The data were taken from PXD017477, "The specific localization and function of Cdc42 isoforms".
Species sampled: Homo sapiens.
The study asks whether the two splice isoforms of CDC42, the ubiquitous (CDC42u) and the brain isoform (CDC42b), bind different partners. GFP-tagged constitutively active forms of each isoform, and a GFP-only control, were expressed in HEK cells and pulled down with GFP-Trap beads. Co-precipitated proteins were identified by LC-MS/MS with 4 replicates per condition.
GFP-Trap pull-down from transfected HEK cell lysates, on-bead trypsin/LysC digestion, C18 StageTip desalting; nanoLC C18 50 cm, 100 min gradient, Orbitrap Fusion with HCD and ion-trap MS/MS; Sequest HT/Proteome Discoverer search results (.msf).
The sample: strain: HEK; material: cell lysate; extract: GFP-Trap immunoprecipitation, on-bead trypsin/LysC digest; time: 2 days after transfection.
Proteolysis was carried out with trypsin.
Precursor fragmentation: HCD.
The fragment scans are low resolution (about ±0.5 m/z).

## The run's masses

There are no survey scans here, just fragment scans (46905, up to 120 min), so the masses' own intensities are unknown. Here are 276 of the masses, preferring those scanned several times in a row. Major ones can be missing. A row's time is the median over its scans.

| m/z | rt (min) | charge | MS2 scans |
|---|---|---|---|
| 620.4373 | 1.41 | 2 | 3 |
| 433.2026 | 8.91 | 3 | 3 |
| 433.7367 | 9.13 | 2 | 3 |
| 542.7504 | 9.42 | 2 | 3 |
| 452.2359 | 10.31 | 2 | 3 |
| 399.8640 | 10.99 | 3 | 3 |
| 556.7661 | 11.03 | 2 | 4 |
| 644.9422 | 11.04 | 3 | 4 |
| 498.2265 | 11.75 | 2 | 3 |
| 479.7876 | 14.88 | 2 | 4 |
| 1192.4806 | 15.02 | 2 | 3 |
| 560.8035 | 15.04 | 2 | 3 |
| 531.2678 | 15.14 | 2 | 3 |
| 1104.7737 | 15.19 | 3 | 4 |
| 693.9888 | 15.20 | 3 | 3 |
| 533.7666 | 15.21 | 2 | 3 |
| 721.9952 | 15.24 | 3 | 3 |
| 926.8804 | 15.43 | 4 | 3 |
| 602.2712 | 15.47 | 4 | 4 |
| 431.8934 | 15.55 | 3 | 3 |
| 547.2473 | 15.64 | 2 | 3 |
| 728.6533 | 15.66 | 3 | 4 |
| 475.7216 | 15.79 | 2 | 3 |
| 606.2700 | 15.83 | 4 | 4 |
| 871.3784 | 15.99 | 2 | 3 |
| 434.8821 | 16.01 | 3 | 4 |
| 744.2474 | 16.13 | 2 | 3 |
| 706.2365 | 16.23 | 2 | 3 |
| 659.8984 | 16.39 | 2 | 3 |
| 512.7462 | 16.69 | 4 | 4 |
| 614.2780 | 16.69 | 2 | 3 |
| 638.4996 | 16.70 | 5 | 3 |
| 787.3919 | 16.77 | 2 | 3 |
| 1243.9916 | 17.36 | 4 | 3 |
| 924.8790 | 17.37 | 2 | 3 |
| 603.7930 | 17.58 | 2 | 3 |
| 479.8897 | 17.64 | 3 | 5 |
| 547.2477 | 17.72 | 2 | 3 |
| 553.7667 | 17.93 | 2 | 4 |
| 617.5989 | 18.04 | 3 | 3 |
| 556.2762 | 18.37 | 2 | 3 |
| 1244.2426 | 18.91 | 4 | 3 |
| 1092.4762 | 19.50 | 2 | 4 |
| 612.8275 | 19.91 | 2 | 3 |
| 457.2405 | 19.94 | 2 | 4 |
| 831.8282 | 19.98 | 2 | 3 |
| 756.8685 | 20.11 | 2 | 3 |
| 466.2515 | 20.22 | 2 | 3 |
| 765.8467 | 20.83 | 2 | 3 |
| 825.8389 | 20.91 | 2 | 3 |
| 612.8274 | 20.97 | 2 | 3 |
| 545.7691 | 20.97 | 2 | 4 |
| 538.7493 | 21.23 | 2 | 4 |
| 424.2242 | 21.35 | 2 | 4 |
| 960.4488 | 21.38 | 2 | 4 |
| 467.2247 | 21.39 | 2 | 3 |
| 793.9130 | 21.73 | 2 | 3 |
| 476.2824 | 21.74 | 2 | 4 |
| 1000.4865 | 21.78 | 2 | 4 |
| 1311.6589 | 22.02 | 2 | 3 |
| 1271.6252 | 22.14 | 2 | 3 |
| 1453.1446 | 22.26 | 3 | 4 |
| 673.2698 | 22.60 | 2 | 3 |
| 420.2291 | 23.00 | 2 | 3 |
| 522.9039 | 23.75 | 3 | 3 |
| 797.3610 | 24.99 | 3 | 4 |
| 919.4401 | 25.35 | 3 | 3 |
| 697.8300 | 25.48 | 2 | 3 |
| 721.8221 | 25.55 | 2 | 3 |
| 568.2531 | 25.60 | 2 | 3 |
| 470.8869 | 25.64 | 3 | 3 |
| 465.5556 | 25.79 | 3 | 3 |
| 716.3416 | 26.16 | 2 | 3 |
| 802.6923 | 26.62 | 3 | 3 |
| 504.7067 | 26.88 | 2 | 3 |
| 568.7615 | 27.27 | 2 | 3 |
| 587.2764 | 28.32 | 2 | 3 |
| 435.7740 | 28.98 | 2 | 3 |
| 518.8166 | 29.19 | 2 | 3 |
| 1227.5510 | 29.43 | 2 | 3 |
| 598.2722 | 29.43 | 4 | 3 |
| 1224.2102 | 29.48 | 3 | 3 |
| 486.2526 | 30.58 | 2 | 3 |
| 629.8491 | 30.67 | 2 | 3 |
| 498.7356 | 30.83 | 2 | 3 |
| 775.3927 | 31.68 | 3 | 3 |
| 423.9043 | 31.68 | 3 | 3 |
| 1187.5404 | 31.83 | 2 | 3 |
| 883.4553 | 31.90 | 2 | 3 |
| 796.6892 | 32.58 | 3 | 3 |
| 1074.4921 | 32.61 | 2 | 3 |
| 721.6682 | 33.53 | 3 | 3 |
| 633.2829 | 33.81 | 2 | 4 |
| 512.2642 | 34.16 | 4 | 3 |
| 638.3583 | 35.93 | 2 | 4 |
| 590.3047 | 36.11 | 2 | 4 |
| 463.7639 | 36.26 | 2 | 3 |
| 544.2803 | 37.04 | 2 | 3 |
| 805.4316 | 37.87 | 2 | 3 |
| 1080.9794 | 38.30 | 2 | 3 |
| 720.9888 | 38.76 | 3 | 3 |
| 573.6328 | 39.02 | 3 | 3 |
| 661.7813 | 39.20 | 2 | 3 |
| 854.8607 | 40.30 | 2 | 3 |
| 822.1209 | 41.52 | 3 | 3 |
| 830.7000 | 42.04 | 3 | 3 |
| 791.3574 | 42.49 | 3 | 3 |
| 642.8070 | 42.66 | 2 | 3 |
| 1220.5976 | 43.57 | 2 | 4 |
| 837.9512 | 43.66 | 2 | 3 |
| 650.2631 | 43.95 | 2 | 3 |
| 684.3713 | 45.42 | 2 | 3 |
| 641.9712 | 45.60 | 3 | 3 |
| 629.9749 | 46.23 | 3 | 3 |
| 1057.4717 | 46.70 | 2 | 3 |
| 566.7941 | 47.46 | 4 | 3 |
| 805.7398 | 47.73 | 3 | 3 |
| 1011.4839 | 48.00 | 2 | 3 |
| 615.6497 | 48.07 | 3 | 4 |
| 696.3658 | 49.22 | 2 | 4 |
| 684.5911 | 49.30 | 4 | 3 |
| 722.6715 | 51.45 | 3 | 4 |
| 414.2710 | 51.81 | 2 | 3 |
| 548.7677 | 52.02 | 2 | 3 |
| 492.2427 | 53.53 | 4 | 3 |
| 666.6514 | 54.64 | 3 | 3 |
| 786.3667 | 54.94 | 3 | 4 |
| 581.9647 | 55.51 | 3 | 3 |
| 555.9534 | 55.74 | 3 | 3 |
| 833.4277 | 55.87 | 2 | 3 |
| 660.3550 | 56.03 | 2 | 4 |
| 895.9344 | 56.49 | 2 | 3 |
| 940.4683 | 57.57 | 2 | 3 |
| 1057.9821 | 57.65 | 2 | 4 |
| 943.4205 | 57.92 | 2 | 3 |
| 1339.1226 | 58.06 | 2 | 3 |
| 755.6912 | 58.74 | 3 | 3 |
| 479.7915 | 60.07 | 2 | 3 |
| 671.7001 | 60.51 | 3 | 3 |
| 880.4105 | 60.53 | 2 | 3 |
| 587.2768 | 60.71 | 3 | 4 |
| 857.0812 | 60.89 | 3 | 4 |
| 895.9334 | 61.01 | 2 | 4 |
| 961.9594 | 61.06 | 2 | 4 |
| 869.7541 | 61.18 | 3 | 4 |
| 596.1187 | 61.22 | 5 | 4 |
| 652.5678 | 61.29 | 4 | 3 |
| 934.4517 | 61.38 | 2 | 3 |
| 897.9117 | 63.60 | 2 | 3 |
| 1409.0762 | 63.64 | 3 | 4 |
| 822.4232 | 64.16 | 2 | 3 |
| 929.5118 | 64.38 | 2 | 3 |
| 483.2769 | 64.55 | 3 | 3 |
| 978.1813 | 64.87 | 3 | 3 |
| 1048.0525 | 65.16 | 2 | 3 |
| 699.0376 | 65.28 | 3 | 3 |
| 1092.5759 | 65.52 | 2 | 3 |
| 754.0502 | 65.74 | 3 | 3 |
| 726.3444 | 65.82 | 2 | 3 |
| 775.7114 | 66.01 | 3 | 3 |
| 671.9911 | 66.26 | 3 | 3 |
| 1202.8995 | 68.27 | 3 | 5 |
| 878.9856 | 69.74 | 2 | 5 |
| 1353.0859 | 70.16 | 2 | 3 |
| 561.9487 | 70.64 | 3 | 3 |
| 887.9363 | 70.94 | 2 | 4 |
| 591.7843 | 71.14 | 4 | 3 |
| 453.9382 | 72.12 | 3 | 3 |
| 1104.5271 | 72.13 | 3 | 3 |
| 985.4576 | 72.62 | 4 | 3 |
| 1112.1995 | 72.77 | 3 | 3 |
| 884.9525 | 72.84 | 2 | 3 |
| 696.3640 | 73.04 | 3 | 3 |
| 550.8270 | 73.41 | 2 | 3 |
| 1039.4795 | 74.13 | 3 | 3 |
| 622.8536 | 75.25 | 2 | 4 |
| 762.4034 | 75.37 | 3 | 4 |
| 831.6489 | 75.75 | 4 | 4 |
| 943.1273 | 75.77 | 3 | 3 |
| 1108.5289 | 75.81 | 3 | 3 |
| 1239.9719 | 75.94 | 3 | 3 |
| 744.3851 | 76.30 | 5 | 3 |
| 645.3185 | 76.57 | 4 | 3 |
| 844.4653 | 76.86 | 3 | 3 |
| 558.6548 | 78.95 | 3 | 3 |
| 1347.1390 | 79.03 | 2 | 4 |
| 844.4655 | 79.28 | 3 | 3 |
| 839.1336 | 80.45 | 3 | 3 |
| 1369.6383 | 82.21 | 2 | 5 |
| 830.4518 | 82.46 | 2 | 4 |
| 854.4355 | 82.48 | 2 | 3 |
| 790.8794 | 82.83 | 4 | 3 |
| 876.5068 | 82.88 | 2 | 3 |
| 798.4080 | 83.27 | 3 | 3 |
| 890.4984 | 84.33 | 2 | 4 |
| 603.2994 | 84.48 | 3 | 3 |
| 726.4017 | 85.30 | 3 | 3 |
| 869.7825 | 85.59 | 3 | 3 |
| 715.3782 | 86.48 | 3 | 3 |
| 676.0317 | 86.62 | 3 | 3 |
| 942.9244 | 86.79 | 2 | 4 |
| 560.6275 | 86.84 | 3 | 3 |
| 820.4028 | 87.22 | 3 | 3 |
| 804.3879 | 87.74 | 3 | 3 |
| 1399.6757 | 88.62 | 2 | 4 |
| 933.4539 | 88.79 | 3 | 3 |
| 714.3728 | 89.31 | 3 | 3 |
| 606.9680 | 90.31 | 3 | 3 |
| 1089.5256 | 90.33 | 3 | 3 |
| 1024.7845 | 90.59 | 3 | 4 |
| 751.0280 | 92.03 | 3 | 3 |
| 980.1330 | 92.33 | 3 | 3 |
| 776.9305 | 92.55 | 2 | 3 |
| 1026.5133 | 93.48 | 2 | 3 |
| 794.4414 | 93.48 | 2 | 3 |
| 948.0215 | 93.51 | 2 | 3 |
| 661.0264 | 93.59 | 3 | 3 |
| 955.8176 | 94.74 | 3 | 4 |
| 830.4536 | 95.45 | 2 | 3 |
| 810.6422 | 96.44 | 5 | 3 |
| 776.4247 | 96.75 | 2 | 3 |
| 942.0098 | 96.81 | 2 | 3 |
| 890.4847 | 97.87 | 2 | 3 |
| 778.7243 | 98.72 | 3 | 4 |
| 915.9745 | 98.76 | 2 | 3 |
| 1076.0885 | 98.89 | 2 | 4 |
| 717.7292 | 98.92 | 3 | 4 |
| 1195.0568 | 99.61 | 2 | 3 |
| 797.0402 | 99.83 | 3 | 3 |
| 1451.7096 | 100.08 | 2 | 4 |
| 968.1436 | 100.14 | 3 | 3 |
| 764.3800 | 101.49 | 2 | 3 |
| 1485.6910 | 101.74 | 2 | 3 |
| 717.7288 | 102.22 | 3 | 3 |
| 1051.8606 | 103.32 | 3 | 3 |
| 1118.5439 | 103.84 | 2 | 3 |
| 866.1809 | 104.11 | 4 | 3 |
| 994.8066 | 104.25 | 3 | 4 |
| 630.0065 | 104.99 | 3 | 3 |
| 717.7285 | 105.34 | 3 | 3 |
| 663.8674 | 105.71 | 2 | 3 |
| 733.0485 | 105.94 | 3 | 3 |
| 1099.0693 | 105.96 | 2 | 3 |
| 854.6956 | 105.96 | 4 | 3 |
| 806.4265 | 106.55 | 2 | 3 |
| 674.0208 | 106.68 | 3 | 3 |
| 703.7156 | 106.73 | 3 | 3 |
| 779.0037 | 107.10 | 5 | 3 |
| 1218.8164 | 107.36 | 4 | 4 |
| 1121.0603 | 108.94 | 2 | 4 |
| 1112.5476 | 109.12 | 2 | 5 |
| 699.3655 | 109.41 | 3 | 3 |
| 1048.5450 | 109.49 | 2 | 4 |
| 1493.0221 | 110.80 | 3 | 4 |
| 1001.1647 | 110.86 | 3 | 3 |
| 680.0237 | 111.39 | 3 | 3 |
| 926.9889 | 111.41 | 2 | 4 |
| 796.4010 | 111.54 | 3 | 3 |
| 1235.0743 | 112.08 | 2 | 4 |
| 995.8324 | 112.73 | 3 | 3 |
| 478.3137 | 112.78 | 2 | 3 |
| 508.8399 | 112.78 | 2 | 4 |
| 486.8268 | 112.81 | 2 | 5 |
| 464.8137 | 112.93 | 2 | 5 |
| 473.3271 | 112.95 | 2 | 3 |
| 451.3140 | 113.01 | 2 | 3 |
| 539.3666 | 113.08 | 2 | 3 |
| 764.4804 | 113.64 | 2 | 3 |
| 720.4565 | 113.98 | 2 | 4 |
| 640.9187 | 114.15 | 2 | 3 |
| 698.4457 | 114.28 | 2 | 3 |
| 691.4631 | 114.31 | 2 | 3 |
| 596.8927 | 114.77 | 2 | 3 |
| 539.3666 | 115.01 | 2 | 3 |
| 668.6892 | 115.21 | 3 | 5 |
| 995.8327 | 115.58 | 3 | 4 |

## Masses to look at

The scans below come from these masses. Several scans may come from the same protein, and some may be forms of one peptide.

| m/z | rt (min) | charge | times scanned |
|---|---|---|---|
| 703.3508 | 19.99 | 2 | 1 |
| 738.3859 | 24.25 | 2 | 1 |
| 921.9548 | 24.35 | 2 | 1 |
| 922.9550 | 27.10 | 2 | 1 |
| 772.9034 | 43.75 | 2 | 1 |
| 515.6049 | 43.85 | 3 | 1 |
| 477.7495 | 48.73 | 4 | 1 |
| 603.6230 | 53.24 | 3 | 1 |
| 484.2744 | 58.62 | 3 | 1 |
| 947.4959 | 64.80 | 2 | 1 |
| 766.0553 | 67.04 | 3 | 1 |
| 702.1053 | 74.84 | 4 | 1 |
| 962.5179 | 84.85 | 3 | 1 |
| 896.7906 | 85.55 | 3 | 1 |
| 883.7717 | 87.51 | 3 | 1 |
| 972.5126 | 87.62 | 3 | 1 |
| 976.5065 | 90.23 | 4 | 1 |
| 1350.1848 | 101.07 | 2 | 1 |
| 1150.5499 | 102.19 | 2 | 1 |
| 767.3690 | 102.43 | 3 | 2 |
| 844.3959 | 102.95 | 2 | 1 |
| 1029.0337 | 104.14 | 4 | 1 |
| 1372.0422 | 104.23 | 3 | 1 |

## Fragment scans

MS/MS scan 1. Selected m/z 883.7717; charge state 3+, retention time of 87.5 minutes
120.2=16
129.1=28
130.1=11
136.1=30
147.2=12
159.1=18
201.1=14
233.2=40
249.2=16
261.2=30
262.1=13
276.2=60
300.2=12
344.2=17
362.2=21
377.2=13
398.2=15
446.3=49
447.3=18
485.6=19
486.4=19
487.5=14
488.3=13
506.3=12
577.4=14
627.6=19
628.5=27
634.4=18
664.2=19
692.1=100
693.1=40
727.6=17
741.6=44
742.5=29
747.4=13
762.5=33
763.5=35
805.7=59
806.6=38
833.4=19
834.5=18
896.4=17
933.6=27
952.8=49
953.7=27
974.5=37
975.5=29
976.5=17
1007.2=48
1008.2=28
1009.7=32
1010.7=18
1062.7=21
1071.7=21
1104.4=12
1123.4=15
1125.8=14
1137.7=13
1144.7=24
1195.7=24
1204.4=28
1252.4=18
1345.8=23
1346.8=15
Fragment annotation: 276.2 [y2]; 506.3 [y4]; 634.4 [y5]; 747.4 [y6]; 1137.7 [y9]; 1252.4 [y10]; 762.5 [y13^2]; 933.6 [y16^2]; 1007.2 [y17^2]; 1144.7 [y19^2]; 261.2 [b2]; 362.2 [b3]; 344.2 [b3-H2O]; 233.2 [a2]; 120.2 [Imm-F]; 136.1 [Imm-Y]
Sequence: LFTFQFNNLGNTDINYIKDDTR
Reliability: 0.99
Other possibilities: none close

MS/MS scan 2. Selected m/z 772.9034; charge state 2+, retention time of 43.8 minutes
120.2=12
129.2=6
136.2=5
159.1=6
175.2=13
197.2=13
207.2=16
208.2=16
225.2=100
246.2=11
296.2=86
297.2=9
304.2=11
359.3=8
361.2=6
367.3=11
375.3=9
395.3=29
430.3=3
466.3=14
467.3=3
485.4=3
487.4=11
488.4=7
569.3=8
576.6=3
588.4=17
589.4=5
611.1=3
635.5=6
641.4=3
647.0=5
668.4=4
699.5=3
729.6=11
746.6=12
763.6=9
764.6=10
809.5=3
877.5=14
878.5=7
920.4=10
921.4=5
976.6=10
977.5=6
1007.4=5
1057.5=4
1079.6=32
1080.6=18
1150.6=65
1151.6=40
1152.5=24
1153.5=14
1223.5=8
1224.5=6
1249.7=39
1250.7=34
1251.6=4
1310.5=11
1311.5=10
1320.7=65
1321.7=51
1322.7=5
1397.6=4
Fragment annotation: 175.2 [y1]; 375.3 [y3]; 488.4 [y4]; 635.5 [y5]; 877.5 [y7]; 976.6 [y8]; 1079.6 [y9]; 1150.6 [y10]; 1249.7 [y11]; 1320.7 [y12]; 729.6 [y13^2]; 225.2 [b2]; 296.2 [b3]; 395.3 [b4]; 466.3 [b5]; 569.3 [b6]; 668.4 [b7]; 1057.5 [b10]; 430.3 [y7-H2O^2]; 207.2 [b2-H2O]; 197.2 [a2]; 367.3 [a4]; 120.2 [Imm-F]; 467.3 [b5 iso1]; 878.5 [y7 iso1]; 977.5 [y8 iso1]; 1080.6 [y9 iso1]; 1151.6 [y10 iso1]; 1250.7 [y11 iso1]; 1321.7 [y12 iso1]
Sequence: SHAVACVNQFIISR
Reliability: 0.90
Other possibilities: none close

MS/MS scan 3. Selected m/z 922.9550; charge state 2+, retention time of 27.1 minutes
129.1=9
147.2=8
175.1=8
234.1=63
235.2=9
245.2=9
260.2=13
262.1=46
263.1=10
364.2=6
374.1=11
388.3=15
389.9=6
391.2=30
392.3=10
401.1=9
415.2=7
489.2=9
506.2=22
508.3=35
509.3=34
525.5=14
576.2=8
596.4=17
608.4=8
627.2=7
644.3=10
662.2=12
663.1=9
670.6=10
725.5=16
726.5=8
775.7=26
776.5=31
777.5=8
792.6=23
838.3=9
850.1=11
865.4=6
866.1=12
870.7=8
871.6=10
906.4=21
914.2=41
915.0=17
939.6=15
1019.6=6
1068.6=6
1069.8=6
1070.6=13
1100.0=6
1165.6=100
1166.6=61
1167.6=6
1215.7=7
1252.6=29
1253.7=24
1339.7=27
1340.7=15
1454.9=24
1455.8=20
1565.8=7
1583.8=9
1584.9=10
Fragment annotation: 147.2 [y1]; 260.2 [y2]; 388.3 [y3]; 525.5 [y4]; 596.4 [y5]; 725.5 [y6]; 939.6 [y8]; 1068.6 [y9]; 1165.6 [y10]; 1252.6 [y11]; 1339.7 [y12]; 670.6 [y12^2]; 1454.9 [y13]; 1583.8 [y14]; 792.6 [y14^2]; 866.1 [y15^2]; 262.1 [b2]; 391.2 [b3]; 506.2 [b4]; 906.4 [b8]; 850.1 [b15^2]; 129.1 [y1-H2O]; 508.3 [y4-NH3]; 1565.8 [y14-H2O]; 245.2 [b2-NH3]; 374.1 [b3-NH3]; 489.2 [b4-NH3]; 576.2 [b5-NH3]; 662.2 [b6-H2O]; 234.1 [a2]; 914.2 [precursor-H2O^2]; 392.3 [b3 iso1]; 726.5 [y6 iso1]; 1166.6 [y10 iso1]; 1253.7 [y11 iso1]; 1340.7 [y12 iso1]; 1455.8 [y13 iso1]; 1584.9 [y14 iso1]
Sequence: NFEDSSPETLEAHKIK
Reliability: 0.99
Other possibilities: none close

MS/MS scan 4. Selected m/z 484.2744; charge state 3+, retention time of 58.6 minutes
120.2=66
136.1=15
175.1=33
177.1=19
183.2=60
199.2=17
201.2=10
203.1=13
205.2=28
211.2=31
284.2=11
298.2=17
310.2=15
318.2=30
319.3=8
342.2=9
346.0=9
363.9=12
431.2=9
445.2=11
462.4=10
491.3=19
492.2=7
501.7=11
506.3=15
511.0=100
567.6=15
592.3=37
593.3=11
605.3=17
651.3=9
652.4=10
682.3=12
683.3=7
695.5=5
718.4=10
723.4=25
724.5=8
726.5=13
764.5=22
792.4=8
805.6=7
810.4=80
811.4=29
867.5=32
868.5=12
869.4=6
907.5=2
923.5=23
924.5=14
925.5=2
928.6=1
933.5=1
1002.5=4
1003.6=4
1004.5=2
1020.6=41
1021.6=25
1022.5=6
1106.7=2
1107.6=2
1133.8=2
Fragment annotation: 491.3 [y4]; 592.3 [y5]; 723.4 [y6]; 810.4 [y7]; 923.5 [y8]; 462.4 [y8^2]; 1020.6 [y9]; 511.0 [y9^2]; 1133.8 [y10]; 567.6 [y10^2]; 652.4 [y12^2]; 205.2 [b2]; 318.2 [b3]; 431.2 [b4]; 792.4 [y7-H2O]; 1002.5 [y9-H2O]; 1003.6 [y9-NH3]; 177.1 [a2]; 120.2 [Imm-F]; 492.2 [y4 iso1]; 593.3 [y5 iso1]; 724.5 [y6 iso1]; 811.4 [y7 iso1]; 924.5 [y8 iso1]; 1004.5 [y9-NH3 iso1]; 1021.6 [y9 iso1]
Sequence: FGLLPLSMTSTRK
Reliability: 0.99
Other possibilities: none close

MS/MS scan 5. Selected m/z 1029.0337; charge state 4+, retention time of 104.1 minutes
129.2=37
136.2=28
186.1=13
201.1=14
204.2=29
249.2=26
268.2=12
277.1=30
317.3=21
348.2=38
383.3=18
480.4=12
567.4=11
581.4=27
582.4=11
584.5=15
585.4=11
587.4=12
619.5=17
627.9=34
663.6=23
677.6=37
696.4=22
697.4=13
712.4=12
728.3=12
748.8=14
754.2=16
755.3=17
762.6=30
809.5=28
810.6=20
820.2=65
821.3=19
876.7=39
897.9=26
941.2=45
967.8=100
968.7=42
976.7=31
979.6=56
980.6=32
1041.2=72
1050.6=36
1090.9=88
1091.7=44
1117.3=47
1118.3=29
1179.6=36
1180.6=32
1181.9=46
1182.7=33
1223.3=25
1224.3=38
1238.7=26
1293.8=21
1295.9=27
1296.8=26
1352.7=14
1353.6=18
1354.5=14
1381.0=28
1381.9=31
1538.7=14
Fragment annotation: 204.2 [y2]; 317.3 [y3]; 480.4 [y4]; 581.4 [y5]; 696.4 [y6]; 809.5 [y7]; 979.6 [y9]; 1050.6 [y10]; 1179.6 [y11]; 1538.7 [y14]; 967.8 [y18^2]; 1117.3 [y21^2]; 1181.9 [y22^2]; 1295.9 [y24^2]; 1352.7 [y25^2]; 1381.0 [y26^2]; 1223.3 [y34^3]; 277.1 [b2]; 348.2 [b3]; 584.5 [b5]; 712.4 [b6]; 627.9 [b11^2]; 1353.6 [b12]; 677.6 [b12^2]; 762.6 [b14^2]; 876.7 [b16^2]; 976.7 [b18^2]; 1041.2 [b19^2]; 1090.9 [b20^2]; 1224.3 [b23^2]; 897.9 [b25^3]; 129.2 [y1-H2O]; 186.1 [y2-H2O]; 249.2 [a2]; 941.2 [b17^2 or b26^3]; 136.2 [Imm-Y]; 582.4 [y5 iso1]; 980.6 [y9 iso1]; 1180.6 [y11 iso1]; 1354.5 [b12 iso1]
Sequence: LYAVHQEGNKNVGLDIEAEVPAVKDMLEAGILDTYLGK
Reliability: 0.99
Other possibilities: none close

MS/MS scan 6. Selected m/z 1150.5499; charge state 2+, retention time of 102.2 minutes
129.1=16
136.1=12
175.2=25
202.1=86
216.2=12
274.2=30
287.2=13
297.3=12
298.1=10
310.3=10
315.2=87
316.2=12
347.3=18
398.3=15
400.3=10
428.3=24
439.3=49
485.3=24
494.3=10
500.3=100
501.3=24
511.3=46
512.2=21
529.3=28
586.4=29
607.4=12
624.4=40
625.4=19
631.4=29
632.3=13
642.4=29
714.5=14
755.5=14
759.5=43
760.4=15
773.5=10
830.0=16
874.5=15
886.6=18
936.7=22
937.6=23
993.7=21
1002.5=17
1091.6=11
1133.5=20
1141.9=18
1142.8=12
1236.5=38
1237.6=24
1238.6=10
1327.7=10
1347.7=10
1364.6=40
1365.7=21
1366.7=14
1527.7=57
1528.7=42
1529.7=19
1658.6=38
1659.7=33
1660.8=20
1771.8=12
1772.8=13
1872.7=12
Fragment annotation: 175.2 [y1]; 274.2 [y2]; 500.3 [y4]; 631.4 [y5]; 759.5 [y6]; 874.5 [y7]; 1002.5 [y8]; 1133.5 [y9]; 1236.5 [y10]; 1364.6 [y11]; 1527.7 [y12]; 1658.6 [y13]; 830.0 [y13^2]; 1771.8 [y14]; 886.6 [y14^2]; 1872.7 [y15]; 993.7 [y16^2]; 202.1 [b2]; 315.2 [b3]; 428.3 [b4]; 529.3 [b5]; 642.4 [b6]; 773.5 [b7]; 1347.7 [y11-NH3]; 297.3 [b3-H2O]; 511.3 [b5-H2O]; 624.4 [b6-H2O]; 755.5 [b7-H2O]; 287.2 [a3]; 400.3 [a4]; 1141.9 [precursor-H2O^2]; 136.1 [Imm-Y]; 632.3 [y5 iso1]; 760.4 [y6 iso1]; 1237.6 [y10 iso1]; 1365.7 [y11 iso1]; 1528.7 [y12 iso1]; 1659.7 [y13 iso1]; 1772.8 [y14 iso1]
Sequence: SNILTLMYQCMQDKMPEVR
Reliability: 0.90
Other possibilities: none close

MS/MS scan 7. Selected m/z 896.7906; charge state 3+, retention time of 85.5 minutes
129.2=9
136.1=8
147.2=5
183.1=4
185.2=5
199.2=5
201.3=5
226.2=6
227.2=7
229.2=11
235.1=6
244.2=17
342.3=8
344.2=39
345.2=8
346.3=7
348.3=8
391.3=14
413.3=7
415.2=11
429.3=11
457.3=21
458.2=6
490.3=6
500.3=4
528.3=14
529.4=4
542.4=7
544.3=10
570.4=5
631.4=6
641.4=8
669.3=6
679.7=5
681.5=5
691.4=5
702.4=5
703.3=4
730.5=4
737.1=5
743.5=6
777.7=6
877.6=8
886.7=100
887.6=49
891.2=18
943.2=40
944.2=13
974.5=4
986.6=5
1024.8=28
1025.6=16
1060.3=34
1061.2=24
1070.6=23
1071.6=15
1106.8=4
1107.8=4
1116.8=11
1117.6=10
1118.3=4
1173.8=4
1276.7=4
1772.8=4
Fragment annotation: 147.2 [y1]; 544.3 [y5]; 631.4 [y6]; 730.5 [y7]; 1070.6 [y10]; 737.1 [y14^2]; 886.7 [y17^2]; 943.2 [y18^2]; 1024.8 [y19^2]; 1060.3 [y20^2]; 1116.8 [y21^2]; 229.2 [b2]; 344.2 [b3]; 457.3 [b4]; 570.4 [b5]; 641.4 [b6]; 129.2 [y1-H2O]; 877.6 [y17-H2O^2]; 542.4 [a5]; 986.6 [a9]; 429.3 [y4-H2O or a4]; 891.2 [precursor-H2O^3]; 136.1 [Imm-Y]; 458.2 [b4 iso1]; 1071.6 [y10 iso1]
Sequence: LDDLLAYLPSDDSSLPKDVSPTQAK
Reliability: 0.99
Other possibilities: none close

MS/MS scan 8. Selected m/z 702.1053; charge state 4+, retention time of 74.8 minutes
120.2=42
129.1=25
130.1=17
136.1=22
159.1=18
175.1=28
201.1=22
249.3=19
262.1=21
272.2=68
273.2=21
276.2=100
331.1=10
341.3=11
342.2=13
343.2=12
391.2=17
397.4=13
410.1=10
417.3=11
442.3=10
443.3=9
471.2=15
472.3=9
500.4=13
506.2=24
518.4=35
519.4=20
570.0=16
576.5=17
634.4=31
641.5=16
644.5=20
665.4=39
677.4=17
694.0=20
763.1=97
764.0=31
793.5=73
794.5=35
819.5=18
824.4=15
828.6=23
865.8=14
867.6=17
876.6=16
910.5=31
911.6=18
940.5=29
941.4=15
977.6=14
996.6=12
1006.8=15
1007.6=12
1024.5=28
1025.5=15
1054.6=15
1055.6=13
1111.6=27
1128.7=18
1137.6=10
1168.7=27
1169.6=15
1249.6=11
Relative to scan 1, the neutral mass is about 156.10 Da heavier. Recurring here: that scan's y2, y4, y5 and y9. Moved by the same mass: scan 1's b2 to 417.3 (b3 here), b3 to 518.4 (b4 here).
Fragment annotation: 175.1 [y1]; 276.2 [y2]; 391.2 [y3]; 506.2 [y4]; 634.4 [y5]; 910.5 [y7]; 1024.5 [y8]; 1137.6 [y9]; 677.4 [y11^2]; 763.1 [y13^2]; 819.5 [y14^2]; 876.6 [y15^2]; 417.3 [b3]; 518.4 [b4]; 665.4 [b5]; 793.5 [b6]; 397.4 [b6^2]; 940.5 [b7]; 1054.6 [b8]; 1168.7 [b9]; 641.5 [b10^2]; 500.4 [b4-H2O]; 129.1 [a1]; 120.2 [Imm-F]; 136.1 [Imm-Y]; 794.5 [b6 iso1]; 911.6 [y7 iso1]; 941.4 [b7 iso1]; 1025.5 [y8 iso1]; 1055.6 [b8 iso1]; 1169.6 [b9 iso1]
Sequence: RLFTFQFNNLGNTDINYIKDDTR
Reliability: 0.99
Other possibilities: none close

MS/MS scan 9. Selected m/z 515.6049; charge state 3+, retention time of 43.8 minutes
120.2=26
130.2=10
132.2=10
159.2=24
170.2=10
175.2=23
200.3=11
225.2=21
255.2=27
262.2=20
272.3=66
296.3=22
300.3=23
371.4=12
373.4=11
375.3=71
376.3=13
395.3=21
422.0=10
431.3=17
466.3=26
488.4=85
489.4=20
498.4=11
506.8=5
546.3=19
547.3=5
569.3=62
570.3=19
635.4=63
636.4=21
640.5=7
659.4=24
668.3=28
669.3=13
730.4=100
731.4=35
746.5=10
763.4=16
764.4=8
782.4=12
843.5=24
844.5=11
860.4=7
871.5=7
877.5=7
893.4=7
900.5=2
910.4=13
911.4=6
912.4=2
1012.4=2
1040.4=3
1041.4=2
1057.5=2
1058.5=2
Same neutral mass as scan 2, in a different charge state and at about the same time. The peaks in common include that scan's b6, b7, b10, y1, y3, y4, y5 and y7.
Fragment annotation: 175.2 [y1]; 262.2 [y2]; 375.3 [y3]; 488.4 [y4]; 635.4 [y5]; 763.4 [y6]; 877.5 [y7]; 225.2 [b2]; 296.3 [b3]; 395.3 [b4]; 466.3 [b5]; 569.3 [b6]; 668.3 [b7]; 782.4 [b8]; 910.4 [b9]; 1057.5 [b10]; 746.5 [y6-NH3]; 893.4 [b9-NH3]; 1040.4 [b10-NH3]; 120.2 [Imm-F]; 376.3 [y3 iso1]; 489.4 [y4 iso1]; 570.3 [b6 iso1]; 636.4 [y5 iso1]; 669.3 [b7 iso1]; 764.4 [y6 iso1]; 911.4 [b9 iso1]; 1041.4 [b10-NH3 iso1]
Sequence: SHAVACVNQFIISR
Reliability: 0.90
Other possibilities: none close

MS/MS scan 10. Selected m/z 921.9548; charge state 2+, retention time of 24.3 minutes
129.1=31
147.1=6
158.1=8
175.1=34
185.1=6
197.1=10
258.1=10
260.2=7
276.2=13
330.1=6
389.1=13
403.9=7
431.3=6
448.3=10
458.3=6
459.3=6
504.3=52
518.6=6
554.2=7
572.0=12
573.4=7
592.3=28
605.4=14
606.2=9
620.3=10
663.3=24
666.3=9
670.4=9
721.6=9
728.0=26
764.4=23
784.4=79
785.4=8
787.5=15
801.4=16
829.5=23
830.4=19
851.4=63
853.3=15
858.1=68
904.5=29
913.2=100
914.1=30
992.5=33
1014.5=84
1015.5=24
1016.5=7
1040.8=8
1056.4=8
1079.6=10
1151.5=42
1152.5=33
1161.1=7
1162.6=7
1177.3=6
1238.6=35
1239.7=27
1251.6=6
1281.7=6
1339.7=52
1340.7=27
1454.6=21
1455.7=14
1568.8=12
Fragment annotation: 175.1 [y1]; 448.3 [y4]; 592.3 [y6]; 663.3 [y7]; 764.4 [y8]; 851.4 [y9]; 1014.5 [y10]; 1151.5 [y11]; 1238.6 [y12]; 1339.7 [y13]; 670.4 [y13^2]; 1454.6 [y14]; 728.0 [y14^2]; 784.4 [y15^2]; 858.1 [y16^2]; 276.2 [b2]; 504.3 [b4]; 605.4 [b5]; 829.5 [b7]; 992.5 [b8]; 1079.6 [b9]; 1251.6 [b11]; 158.1 [y1-NH3]; 431.3 [y4-NH3]; 258.1 [b2-H2O]; 1162.6 [b10-H2O]; 801.4 [a7]; 913.2 [precursor-H2O^2]; 1015.5 [y10 iso1]; 1152.5 [y11 iso1]; 1239.7 [y12 iso1]; 1340.7 [y13 iso1]; 1455.7 [y14 iso1]
Sequence: KFLDTSHYSTAGSSSVR
Reliability: 0.99
Other possibilities: none close

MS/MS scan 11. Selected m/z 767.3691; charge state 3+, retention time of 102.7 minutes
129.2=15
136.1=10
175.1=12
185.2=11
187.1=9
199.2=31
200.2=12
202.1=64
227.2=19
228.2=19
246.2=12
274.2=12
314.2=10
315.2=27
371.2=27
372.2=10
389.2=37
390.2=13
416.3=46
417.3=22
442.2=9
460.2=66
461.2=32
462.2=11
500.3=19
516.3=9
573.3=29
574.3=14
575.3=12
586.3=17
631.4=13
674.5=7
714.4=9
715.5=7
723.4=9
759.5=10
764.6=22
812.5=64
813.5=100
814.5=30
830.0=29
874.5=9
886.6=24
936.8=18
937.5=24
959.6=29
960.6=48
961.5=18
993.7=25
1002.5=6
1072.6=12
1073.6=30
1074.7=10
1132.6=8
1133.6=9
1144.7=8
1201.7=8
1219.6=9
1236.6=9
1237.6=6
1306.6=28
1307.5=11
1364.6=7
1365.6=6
Same neutral mass as scan 6, in a different charge state. The peaks in common include that scan's y7, y8, y9, y10, y11, y13^2, y14^2 and y16^2.
Fragment annotation: 175.1 [y1]; 274.2 [y2]; 500.3 [y4]; 631.4 [y5]; 759.5 [y6]; 874.5 [y7]; 1002.5 [y8]; 1133.6 [y9]; 1236.6 [y10]; 1364.6 [y11]; 764.6 [y12^2]; 830.0 [y13^2]; 886.6 [y14^2]; 936.8 [y15^2]; 993.7 [y16^2]; 202.1 [b2]; 315.2 [b3]; 1219.6 [y10-NH3]; 185.2 [b2-NH3]; 136.1 [Imm-Y]; 1237.6 [y10 iso1]; 1365.6 [y11 iso1]
Sequence: SNILTLMYQCMQDKMPEVR
Reliability: 0.90
Other possibilities: none close

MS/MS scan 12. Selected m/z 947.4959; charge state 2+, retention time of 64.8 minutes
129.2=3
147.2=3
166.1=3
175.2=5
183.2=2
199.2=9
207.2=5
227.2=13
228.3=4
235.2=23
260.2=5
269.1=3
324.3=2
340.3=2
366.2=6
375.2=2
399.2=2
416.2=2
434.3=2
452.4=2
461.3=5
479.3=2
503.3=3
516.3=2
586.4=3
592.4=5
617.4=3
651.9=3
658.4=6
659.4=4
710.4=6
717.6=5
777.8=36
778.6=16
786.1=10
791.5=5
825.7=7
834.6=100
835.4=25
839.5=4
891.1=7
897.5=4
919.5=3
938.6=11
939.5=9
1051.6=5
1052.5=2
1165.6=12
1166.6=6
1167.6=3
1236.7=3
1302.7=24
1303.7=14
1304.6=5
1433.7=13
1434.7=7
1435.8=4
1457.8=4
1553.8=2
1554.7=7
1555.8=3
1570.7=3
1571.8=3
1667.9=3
Fragment annotation: 175.2 [y1]; 416.2 [y3]; 710.4 [y5]; 839.5 [y6]; 1051.6 [y8]; 1165.6 [y9]; 1302.7 [y10]; 651.9 [y10^2]; 1433.7 [y11]; 717.6 [y11^2]; 1570.7 [y12]; 786.1 [y12^2]; 1667.9 [y13]; 834.6 [y13^2]; 891.1 [y14^2]; 227.2 [b2]; 324.3 [b3]; 461.3 [b4]; 592.4 [b5]; 399.2 [y3-NH3]; 1553.8 [y12-NH3]; 199.2 [a2]; 1052.5 [y8 iso1]; 1303.7 [y10 iso1]; 1434.7 [y11 iso1]; 1571.8 [y12 iso1]
Sequence: LLPHMHNIVEYMLQR
Reliability: 0.99
Other possibilities: none close

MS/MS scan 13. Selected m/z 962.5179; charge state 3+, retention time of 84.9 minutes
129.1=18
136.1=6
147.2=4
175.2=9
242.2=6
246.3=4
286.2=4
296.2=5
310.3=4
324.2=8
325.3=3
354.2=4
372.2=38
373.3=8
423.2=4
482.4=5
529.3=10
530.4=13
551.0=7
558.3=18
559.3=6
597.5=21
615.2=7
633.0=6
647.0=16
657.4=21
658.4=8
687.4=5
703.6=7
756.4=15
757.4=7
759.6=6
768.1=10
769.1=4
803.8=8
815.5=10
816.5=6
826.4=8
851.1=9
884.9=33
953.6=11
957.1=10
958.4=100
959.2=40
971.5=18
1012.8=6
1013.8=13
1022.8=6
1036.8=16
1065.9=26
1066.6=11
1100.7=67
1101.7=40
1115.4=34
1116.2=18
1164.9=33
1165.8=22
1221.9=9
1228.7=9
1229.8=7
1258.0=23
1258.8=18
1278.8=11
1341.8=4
Fragment annotation: 175.2 [y1]; 529.3 [y4]; 759.6 [y6]; 1100.7 [y9]; 551.0 [y9^2]; 1228.7 [y10]; 615.2 [y10^2]; 1341.8 [y11]; 803.8 [y13^2]; 958.4 [y16^2]; 1065.9 [y18^2]; 1115.4 [y19^2]; 1164.9 [y20^2]; 1258.0 [y21^2]; 372.2 [b3]; 558.3 [b4]; 657.4 [b5]; 756.4 [b6]; 971.5 [b8]; 286.2 [y2-NH3]; 354.2 [b3-H2O]; 826.4 [b7-NH3]; 953.6 [b8-H2O]; 815.5 [a7]; 373.3 [b3 iso1]; 559.3 [b4 iso1]; 658.4 [b5 iso1]; 757.4 [b6 iso1]; 1101.7 [y9 iso1]; 1229.8 [y10 iso1]
Sequence: YAHWVVSQPPDTYLKPLMTELLKR
Reliability: 0.99
Other possibilities: none close

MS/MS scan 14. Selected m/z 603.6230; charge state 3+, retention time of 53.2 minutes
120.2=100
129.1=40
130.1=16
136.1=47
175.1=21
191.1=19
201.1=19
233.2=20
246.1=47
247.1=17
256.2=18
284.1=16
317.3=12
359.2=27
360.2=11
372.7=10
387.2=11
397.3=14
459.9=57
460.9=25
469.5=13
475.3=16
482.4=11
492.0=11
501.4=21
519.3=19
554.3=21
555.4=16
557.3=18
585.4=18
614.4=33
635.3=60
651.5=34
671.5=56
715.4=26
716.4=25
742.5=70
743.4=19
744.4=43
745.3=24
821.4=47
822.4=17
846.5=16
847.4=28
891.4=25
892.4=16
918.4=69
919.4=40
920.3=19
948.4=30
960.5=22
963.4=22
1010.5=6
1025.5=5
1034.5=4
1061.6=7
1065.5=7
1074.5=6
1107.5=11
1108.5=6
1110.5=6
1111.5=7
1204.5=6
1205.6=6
Fragment annotation: 175.1 [y1]; 246.1 [y4^2]; 635.3 [y6]; 821.4 [y7]; 918.4 [y8]; 459.9 [y8^2]; 1065.5 [y9]; 129.1 [b2]; 519.3 [b5]; 744.4 [b7]; 372.7 [b7^2]; 891.4 [b8]; 387.2 [b4-NH3]; 120.2 [Imm-F]; 745.3 [b7 iso1]; 822.4 [y7 iso1]; 892.4 [b8 iso1]; 919.4 [y8 iso1]
Sequence: GAFKDPQFPWGSQGMR
Reliability: 0.99
Other possibilities: none close

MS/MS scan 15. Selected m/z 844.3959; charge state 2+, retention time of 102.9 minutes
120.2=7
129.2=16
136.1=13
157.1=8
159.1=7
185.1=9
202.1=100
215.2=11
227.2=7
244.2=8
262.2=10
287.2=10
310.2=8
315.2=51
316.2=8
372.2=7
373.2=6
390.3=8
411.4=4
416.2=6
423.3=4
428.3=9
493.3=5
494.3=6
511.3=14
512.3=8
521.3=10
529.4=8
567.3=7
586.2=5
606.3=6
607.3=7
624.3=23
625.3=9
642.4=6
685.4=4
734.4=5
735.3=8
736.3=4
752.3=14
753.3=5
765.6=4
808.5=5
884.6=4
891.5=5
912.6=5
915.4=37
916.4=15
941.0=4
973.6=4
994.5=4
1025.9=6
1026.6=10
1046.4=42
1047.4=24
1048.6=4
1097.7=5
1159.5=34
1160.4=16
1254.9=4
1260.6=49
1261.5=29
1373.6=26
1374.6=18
Relative to scan 6, the neutral mass is about 612.31 Da lighter. Shared peaks include that scan's b2, b3, b4, b5 and b6. Shifted by that mass: scan 6's y7 to 262.2 (y2 here), y8 to 390.3 (y3 here), y9 to 521.3 (y4 here), y10 to 624.3 (y5 here), y11 to 752.3 (y6 here).
Fragment annotation: 262.2 [y2]; 390.3 [y3]; 521.3 [y4]; 624.3 [y5]; 752.3 [y6]; 915.4 [y7]; 1046.4 [y8]; 1159.5 [y9]; 1260.6 [y10]; 1373.6 [y11]; 202.1 [b2]; 315.2 [b3]; 428.3 [b4]; 529.4 [b5]; 642.4 [b6]; 129.2 [y1-H2O]; 244.2 [y2-H2O]; 372.2 [y3-H2O]; 606.3 [y5-H2O]; 607.3 [y5-NH3]; 734.4 [y6-H2O]; 735.3 [y6-NH3]; 185.1 [b2-NH3]; 411.4 [b4-NH3]; 511.3 [b5-H2O]; 287.2 [a3]; 136.1 [Imm-Y]; 736.3 [y6-NH3 iso1]; 753.3 [y6 iso1]; 916.4 [y7 iso1]; 1047.4 [y8 iso1]; 1160.4 [y9 iso1]; 1261.5 [y10 iso1]; 1374.6 [y11 iso1]
Sequence: SNILTLMYQCMQDK
Reliability: 0.90
Other possibilities: none close

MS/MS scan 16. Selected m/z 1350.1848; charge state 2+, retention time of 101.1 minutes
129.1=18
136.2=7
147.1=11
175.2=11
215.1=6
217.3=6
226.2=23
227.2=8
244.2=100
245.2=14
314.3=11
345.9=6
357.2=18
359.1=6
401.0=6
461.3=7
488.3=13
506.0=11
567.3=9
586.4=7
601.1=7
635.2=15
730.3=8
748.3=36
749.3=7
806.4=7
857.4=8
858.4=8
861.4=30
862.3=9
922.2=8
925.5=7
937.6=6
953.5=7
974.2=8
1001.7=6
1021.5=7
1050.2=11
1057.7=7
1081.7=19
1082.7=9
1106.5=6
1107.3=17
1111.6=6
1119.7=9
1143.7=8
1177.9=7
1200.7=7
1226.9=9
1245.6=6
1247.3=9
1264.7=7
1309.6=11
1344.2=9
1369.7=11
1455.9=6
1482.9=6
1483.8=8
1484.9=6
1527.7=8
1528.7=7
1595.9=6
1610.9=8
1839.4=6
Fragment annotation: 147.1 [y1]; 244.2 [y2]; 357.2 [y3]; 488.3 [y4]; 925.5 [y8]; 1081.7 [y9]; 1309.6 [y11]; 1610.9 [y14]; 806.4 [y14^2]; 217.3 [b2]; 461.3 [b4]; 748.3 [b7]; 861.4 [b8]; 974.2 [b9]; 1050.2 [b19^2]; 1106.5 [b20^2]; 129.1 [y1-H2O]; 226.2 [y2-H2O]; 601.1 [b6-H2O]; 730.3 [b7-H2O]; 749.3 [b7 iso1]; 862.3 [b8 iso1]; 1082.7 [y9 iso1]
Sequence: ICEDSAEILDSDVLDRPLNIMIPK
Reliability: 0.90
Other possibilities: none close

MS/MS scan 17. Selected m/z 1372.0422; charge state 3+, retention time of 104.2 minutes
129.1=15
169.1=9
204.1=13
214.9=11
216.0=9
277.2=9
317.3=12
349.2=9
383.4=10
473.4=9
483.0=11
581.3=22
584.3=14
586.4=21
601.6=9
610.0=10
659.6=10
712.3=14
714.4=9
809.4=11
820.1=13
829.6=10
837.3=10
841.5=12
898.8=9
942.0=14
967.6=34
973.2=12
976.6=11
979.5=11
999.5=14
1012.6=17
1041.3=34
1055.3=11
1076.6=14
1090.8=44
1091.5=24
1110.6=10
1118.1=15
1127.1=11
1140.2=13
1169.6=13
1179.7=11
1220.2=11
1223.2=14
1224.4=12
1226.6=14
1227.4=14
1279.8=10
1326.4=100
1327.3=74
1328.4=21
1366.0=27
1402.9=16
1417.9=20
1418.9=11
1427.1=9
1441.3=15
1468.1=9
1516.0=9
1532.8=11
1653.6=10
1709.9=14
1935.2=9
Fragment annotation: 204.1 [y2]; 317.3 [y3]; 581.3 [y5]; 809.4 [y7]; 979.5 [y9]; 1179.7 [y11]; 967.6 [y18^2]; 277.2 [b2]; 584.3 [b5]; 712.3 [b6]; 841.5 [b7]; 1012.6 [b9]; 1041.3 [b19^2]; 1090.8 [b20^2]; 1468.1 [b27^2]; 1532.8 [b28^2]; 1653.6 [b31^2]; 1709.9 [b32^2]; 129.1 [y1-H2O]; 1279.8 [b24-H2O^2]; 1402.9 [b26-H2O^2]; 1366.0 [precursor-H2O^3]
Sequence: LYAVHQEGNKN(+0.98)VGLDIEAEVPAVKDMLEAGILDTYLGK
Reliability: 0.50
Other possibilities: other (0.50)

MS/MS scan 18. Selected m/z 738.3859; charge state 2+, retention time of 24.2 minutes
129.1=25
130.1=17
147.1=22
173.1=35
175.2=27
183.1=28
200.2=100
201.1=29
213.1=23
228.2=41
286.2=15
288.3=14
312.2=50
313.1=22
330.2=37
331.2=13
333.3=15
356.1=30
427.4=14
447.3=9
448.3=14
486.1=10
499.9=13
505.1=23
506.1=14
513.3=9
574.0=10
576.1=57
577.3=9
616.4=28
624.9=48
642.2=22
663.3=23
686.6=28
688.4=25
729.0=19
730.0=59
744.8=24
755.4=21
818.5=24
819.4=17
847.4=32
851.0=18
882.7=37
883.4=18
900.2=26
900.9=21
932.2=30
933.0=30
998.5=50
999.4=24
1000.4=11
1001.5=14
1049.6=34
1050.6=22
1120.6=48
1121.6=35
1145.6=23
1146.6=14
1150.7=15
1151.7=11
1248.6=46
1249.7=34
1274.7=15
Fragment annotation: 175.2 [y1]; 505.1 [y4]; 576.1 [y5]; 818.5 [y7]; 1049.6 [y9]; 1120.6 [y10]; 1248.6 [y11]; 624.9 [y11^2]; 228.2 [b2]; 356.1 [b3]; 427.4 [b4]; 513.3 [b5-NH3]; 200.2 [a2]; 577.3 [y5 iso1]; 819.4 [y7 iso1]; 1050.6 [y9 iso1]; 1121.6 [y10 iso1]; 1249.7 [y11 iso1]
Sequence: NIQACKELAQTTR
Reliability: 0.90
Other possibilities: none close

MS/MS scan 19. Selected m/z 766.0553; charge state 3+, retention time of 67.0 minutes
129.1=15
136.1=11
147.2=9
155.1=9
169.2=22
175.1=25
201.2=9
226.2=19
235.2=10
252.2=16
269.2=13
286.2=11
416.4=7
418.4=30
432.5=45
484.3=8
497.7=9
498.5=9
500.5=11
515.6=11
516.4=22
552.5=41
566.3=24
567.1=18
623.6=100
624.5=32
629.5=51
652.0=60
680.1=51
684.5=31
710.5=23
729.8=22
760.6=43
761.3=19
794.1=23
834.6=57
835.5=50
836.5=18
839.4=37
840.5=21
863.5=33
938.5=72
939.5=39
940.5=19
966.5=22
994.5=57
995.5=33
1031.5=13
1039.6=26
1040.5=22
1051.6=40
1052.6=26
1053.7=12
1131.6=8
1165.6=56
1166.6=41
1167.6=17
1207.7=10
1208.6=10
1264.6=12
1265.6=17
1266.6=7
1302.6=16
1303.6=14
Compared with scan 12, this peptide measures about 402.17 Da heavier. Shared peaks include scan 12's y3, y5, y6, y8, y9, y10, y10^2 and y13^2. Moved by the same mass: scan 12's b2 to 629.5 (b5 here), b4 to 863.5 (b7 here), b5 to 994.5 (b8 here).
Fragment annotation: 175.1 [y1]; 416.4 [y3]; 710.5 [y5]; 839.4 [y6]; 938.5 [y7]; 1051.6 [y8]; 1165.6 [y9]; 1302.6 [y10]; 652.0 [y10^2]; 834.6 [y13^2]; 684.5 [y16^3]; 516.4 [b4]; 629.5 [b5]; 863.5 [b7]; 432.5 [b7^2]; 994.5 [b8]; 497.7 [b8^2]; 1131.6 [b9]; 566.3 [b9^2]; 623.6 [b10^2]; 680.1 [b11^2]; 729.8 [b12^2]; 794.1 [b13^2]; 286.2 [y2-NH3]; 966.5 [a8]; 136.1 [Imm-Y]; 840.5 [y6 iso1]; 939.5 [y7 iso1]; 995.5 [b8 iso1]; 1052.6 [y8 iso1]; 1166.6 [y9 iso1]; 1303.6 [y10 iso1]
Sequence: MDRLLPHMHNIVEYMLQR
Reliability: 0.99
Other possibilities: none close

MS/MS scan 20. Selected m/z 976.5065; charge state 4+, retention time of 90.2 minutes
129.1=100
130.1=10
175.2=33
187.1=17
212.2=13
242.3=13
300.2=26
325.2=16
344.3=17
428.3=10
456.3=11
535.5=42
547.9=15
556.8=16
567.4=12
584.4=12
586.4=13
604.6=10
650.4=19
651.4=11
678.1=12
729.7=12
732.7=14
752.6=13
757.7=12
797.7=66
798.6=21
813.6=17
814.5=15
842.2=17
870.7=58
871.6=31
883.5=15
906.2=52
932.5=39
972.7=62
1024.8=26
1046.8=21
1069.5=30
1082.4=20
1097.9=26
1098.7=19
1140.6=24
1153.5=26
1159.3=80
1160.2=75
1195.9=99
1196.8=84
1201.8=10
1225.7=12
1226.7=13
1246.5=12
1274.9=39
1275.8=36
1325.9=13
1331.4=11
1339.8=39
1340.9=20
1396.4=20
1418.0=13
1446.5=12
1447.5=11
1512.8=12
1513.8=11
Fragment annotation: 175.2 [y1]; 932.5 [y9]; 1069.5 [y10]; 535.5 [y10^2]; 1140.6 [y11]; 842.2 [y16^2]; 870.7 [y17^2]; 906.2 [y18^2]; 650.4 [y19^3]; 1097.9 [y21^2]; 1195.9 [y23^2]; 797.7 [y23^3]; 1246.5 [y24^2]; 1274.9 [y25^2]; 1446.5 [y28^2]; 1201.8 [y34^3]; 187.1 [b2]; 300.2 [b3]; 428.3 [b4]; 752.6 [b7]; 883.5 [b8]; 556.8 [b10^2]; 1225.7 [b11]; 678.1 [b12^2]; 1512.8 [b14]; 1046.8 [b19^2]; 1082.4 [b20^2]; 1159.3 [b22^2]; 456.3 [y4-H2O]; 604.6 [y18^3 or b11-H2O^2]; 1513.8 [b14 iso1]
Sequence: DAIKPNLMQTLEGTPVFVHAGPFANIAHGNSSIIADR selected as M+1
Reliability: 0.60
Other possibilities: DAIKPNLMQTLEGTPVFVHAGPFAN(+0.98)IAHGNSSIIADR (0.25); other (0.15)

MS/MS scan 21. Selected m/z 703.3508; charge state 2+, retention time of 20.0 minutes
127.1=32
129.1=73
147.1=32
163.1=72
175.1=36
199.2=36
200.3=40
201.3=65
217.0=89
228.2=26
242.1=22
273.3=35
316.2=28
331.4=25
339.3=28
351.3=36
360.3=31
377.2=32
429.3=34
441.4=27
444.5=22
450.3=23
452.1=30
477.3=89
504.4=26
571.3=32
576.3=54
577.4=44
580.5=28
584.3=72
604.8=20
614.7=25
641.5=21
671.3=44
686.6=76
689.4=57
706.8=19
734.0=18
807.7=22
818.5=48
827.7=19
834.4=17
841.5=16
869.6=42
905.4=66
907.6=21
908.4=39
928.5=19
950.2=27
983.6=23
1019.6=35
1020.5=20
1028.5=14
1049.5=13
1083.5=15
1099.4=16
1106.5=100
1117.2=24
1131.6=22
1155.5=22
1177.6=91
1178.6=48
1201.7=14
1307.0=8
Fragment annotation: 175.1 [y1]; 477.3 [y4]; 576.3 [y5]; 689.4 [y6]; 818.5 [y7]; 905.4 [y8]; 1019.6 [y9]; 1106.5 [y10]; 1177.6 [y11]; 580.5 [y11-H2O^2]; 571.3 [b6-NH3]; 201.3 [a2]; 1020.5 [y9 iso1]; 1178.6 [y11 iso1]
Sequence: EVASNSELVQSSR
Reliability: 0.99
Other possibilities: none close

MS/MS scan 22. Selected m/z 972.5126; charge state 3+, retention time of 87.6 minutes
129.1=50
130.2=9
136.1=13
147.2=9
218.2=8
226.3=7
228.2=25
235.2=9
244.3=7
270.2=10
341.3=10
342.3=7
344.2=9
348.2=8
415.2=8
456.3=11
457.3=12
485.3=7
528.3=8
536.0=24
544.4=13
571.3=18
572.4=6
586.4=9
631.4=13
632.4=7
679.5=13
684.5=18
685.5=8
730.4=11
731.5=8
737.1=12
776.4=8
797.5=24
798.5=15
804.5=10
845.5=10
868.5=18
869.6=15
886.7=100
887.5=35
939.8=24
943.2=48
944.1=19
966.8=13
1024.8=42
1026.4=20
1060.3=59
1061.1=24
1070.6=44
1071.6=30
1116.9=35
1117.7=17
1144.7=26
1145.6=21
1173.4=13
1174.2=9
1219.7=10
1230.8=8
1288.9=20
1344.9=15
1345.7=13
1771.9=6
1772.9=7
Compared with scan 7, the neutral mass is about 227.17 Da heavier. The peaks in common include scan 7's y7, y10, y14^2, y17^2, y18^2, y19^2, y20^2 and y21^2. Shifted by that mass: scan 7's b2 to 456.3 (b4 here), b3 to 571.3 (b5 here), b4 to 684.5 (b6 here), b5 to 797.5 (b7 here), b6 to 868.5 (b8 here).
Fragment annotation: 147.2 [y1]; 218.2 [y2]; 544.4 [y5]; 631.4 [y6]; 730.4 [y7]; 845.5 [y8]; 1070.6 [y10]; 536.0 [y10^2]; 679.5 [y13^2]; 737.1 [y14^2]; 1771.9 [y17]; 886.7 [y17^2]; 943.2 [y18^2]; 1024.8 [y19^2]; 1060.3 [y20^2]; 1116.9 [y21^2]; 1173.4 [y22^2]; 1230.8 [y23^2]; 1344.9 [y25^2]; 939.8 [y26^3]; 228.2 [b2]; 341.3 [b3]; 456.3 [b4]; 571.3 [b5]; 684.5 [b6]; 797.5 [b7]; 868.5 [b8]; 1144.7 [b10]; 129.1 [y1-H2O]; 966.8 [precursor-H2O^3]; 136.1 [Imm-Y]; 572.4 [b5 iso1]; 685.5 [b6 iso1]; 798.5 [b7 iso1]; 1071.6 [y10 iso1]; 1145.6 [b10 iso1]; 1772.9 [y17 iso1]
Sequence: VKLDDLLAYLPSDDSSLPKDVSPTQAK
Reliability: 0.99
Other possibilities: none close

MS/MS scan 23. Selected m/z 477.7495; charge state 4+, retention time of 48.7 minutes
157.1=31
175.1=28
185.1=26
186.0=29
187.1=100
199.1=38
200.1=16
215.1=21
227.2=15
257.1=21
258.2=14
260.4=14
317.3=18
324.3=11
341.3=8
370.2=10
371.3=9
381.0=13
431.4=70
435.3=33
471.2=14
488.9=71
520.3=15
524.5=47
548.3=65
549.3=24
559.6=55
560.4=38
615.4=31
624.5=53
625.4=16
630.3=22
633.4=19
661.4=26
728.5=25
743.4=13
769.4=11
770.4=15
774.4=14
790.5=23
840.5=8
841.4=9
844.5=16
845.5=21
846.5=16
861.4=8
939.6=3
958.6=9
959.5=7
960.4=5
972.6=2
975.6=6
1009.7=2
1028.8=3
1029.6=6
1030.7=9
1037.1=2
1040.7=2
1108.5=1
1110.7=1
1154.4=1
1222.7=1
Fragment annotation: 175.1 [y1]; 324.3 [y5^2]; 381.0 [y6^2]; 488.9 [y8^2]; 559.6 [y10^2]; 624.5 [y11^2]; 435.3 [b3]; 548.3 [b4]; 661.4 [b5]; 790.5 [b6]; 157.1 [y1-H2O]; 630.3 [y5-NH3]; 743.4 [y6-NH3]; 615.4 [y11-H2O^2]; 728.5 [y13-H2O^2]; 520.3 [a4]; 633.4 [a5]; 431.4 [b7^2 or y7^2]; 524.5 [y9^2 or b9^2]; 844.5 [y7-NH3 or b7-NH3]; 861.4 [y7 or b7]; 549.3 [b4 iso1]
Sequence: YRDLIEAADTIGQMRR
Reliability: 0.99
Other possibilities: none close

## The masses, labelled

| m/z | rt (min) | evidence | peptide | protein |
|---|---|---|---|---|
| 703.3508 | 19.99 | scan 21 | EVASNSELVQSSR | KRT16 (or a close relative), a contaminant |
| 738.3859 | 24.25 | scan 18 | NIQACKELAQTTR | CCT8 |
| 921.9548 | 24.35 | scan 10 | KFLDTSHYSTAGSSSVR | EXOC4 |
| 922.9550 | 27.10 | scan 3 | NFEDSSPETLEAHKIK | IPO11 |
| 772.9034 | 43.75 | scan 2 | SHAVACVNQFIISR | TNPO1 |
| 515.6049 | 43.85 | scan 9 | SHAVACVNQFIISR | TNPO1 |
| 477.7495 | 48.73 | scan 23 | YRDLIEAADTIGQMRR | COG1 |
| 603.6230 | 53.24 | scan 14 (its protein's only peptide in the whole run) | GAFKDPQFPWGSQGMR | KIF1B (rests on one peptide) |
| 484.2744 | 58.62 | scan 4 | FGLLPLSMTSTRK | COG1 |
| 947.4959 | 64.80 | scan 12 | LLPHMHNIVEYMLQR | TNPO1 |
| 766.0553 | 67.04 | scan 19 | MDRLLPHMHNIVEYMLQR | TNPO1 |
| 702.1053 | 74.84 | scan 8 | RLFTFQFNNLGNTDINYIKDDTR | USP15 |
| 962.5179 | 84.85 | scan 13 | YAHWVVSQPPDTYLKPLMTELLKR | TNPO1 |
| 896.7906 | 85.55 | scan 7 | LDDLLAYLPSDDSSLPKDVSPTQAK | COG1 |
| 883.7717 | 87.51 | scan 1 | LFTFQFNNLGNTDINYIKDDTR | USP15 |
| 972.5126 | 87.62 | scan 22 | VKLDDLLAYLPSDDSSLPKDVSPTQAK | COG1 |
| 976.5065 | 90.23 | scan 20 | DAIKPNLMQTLEGTPVFVHAGPFANIAHGNSSIIADR selected as M+1 (uncertain) | MTHFD1, if the peptide is right |
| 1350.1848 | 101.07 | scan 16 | ICEDSAEILDSDVLDRPLNIMIPK | TNPO1 |
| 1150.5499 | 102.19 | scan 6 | SNILTLMYQCMQDKMPEVR | TNPO1 |
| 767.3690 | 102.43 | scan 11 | SNILTLMYQCMQDKMPEVR | TNPO1 |
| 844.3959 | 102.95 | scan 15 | SNILTLMYQCMQDK | TNPO1 |
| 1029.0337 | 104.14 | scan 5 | LYAVHQEGNKNVGLDIEAEVPAVKDMLEAGILDTYLGK | CCT8 |
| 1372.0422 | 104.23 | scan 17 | LYAVHQEGNKN(+0.98)VGLDIEAEVPAVKDMLEAGILDTYLGK (only a guess) | CCT8, if the peptide is right |

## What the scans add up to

- Scans 1 and 8: 2 peptides of Ubiquitin carboxyl-terminal hydrolase 15 (USP15, Q9Y4E8). These scans cover residues 710-732 of its 981 residues.
- Scans 2, 6, 9, 11, 12, 13, 15, 16 and 19: 7 peptides of Transportin-1 (TNPO1, Q92973). These scans cover residues 163-186, 200-213, 255-272, 473-496 and 674-692 of its 898 residues.
- Scans 4, 7, 22 and 23: 4 peptides of Conserved oligomeric Golgi complex subunit 1 (COG1, Q8WTW3). These scans cover residues 56-71, 527-553 and 911-923 of its 980 residues.
- Scans 5 and 18: 2 peptides of T-complex protein 1 subunit theta (CCT8, P50990). These scans cover residues 32-44 and 467-504 of its 548 residues. Scan 17 may belong here too.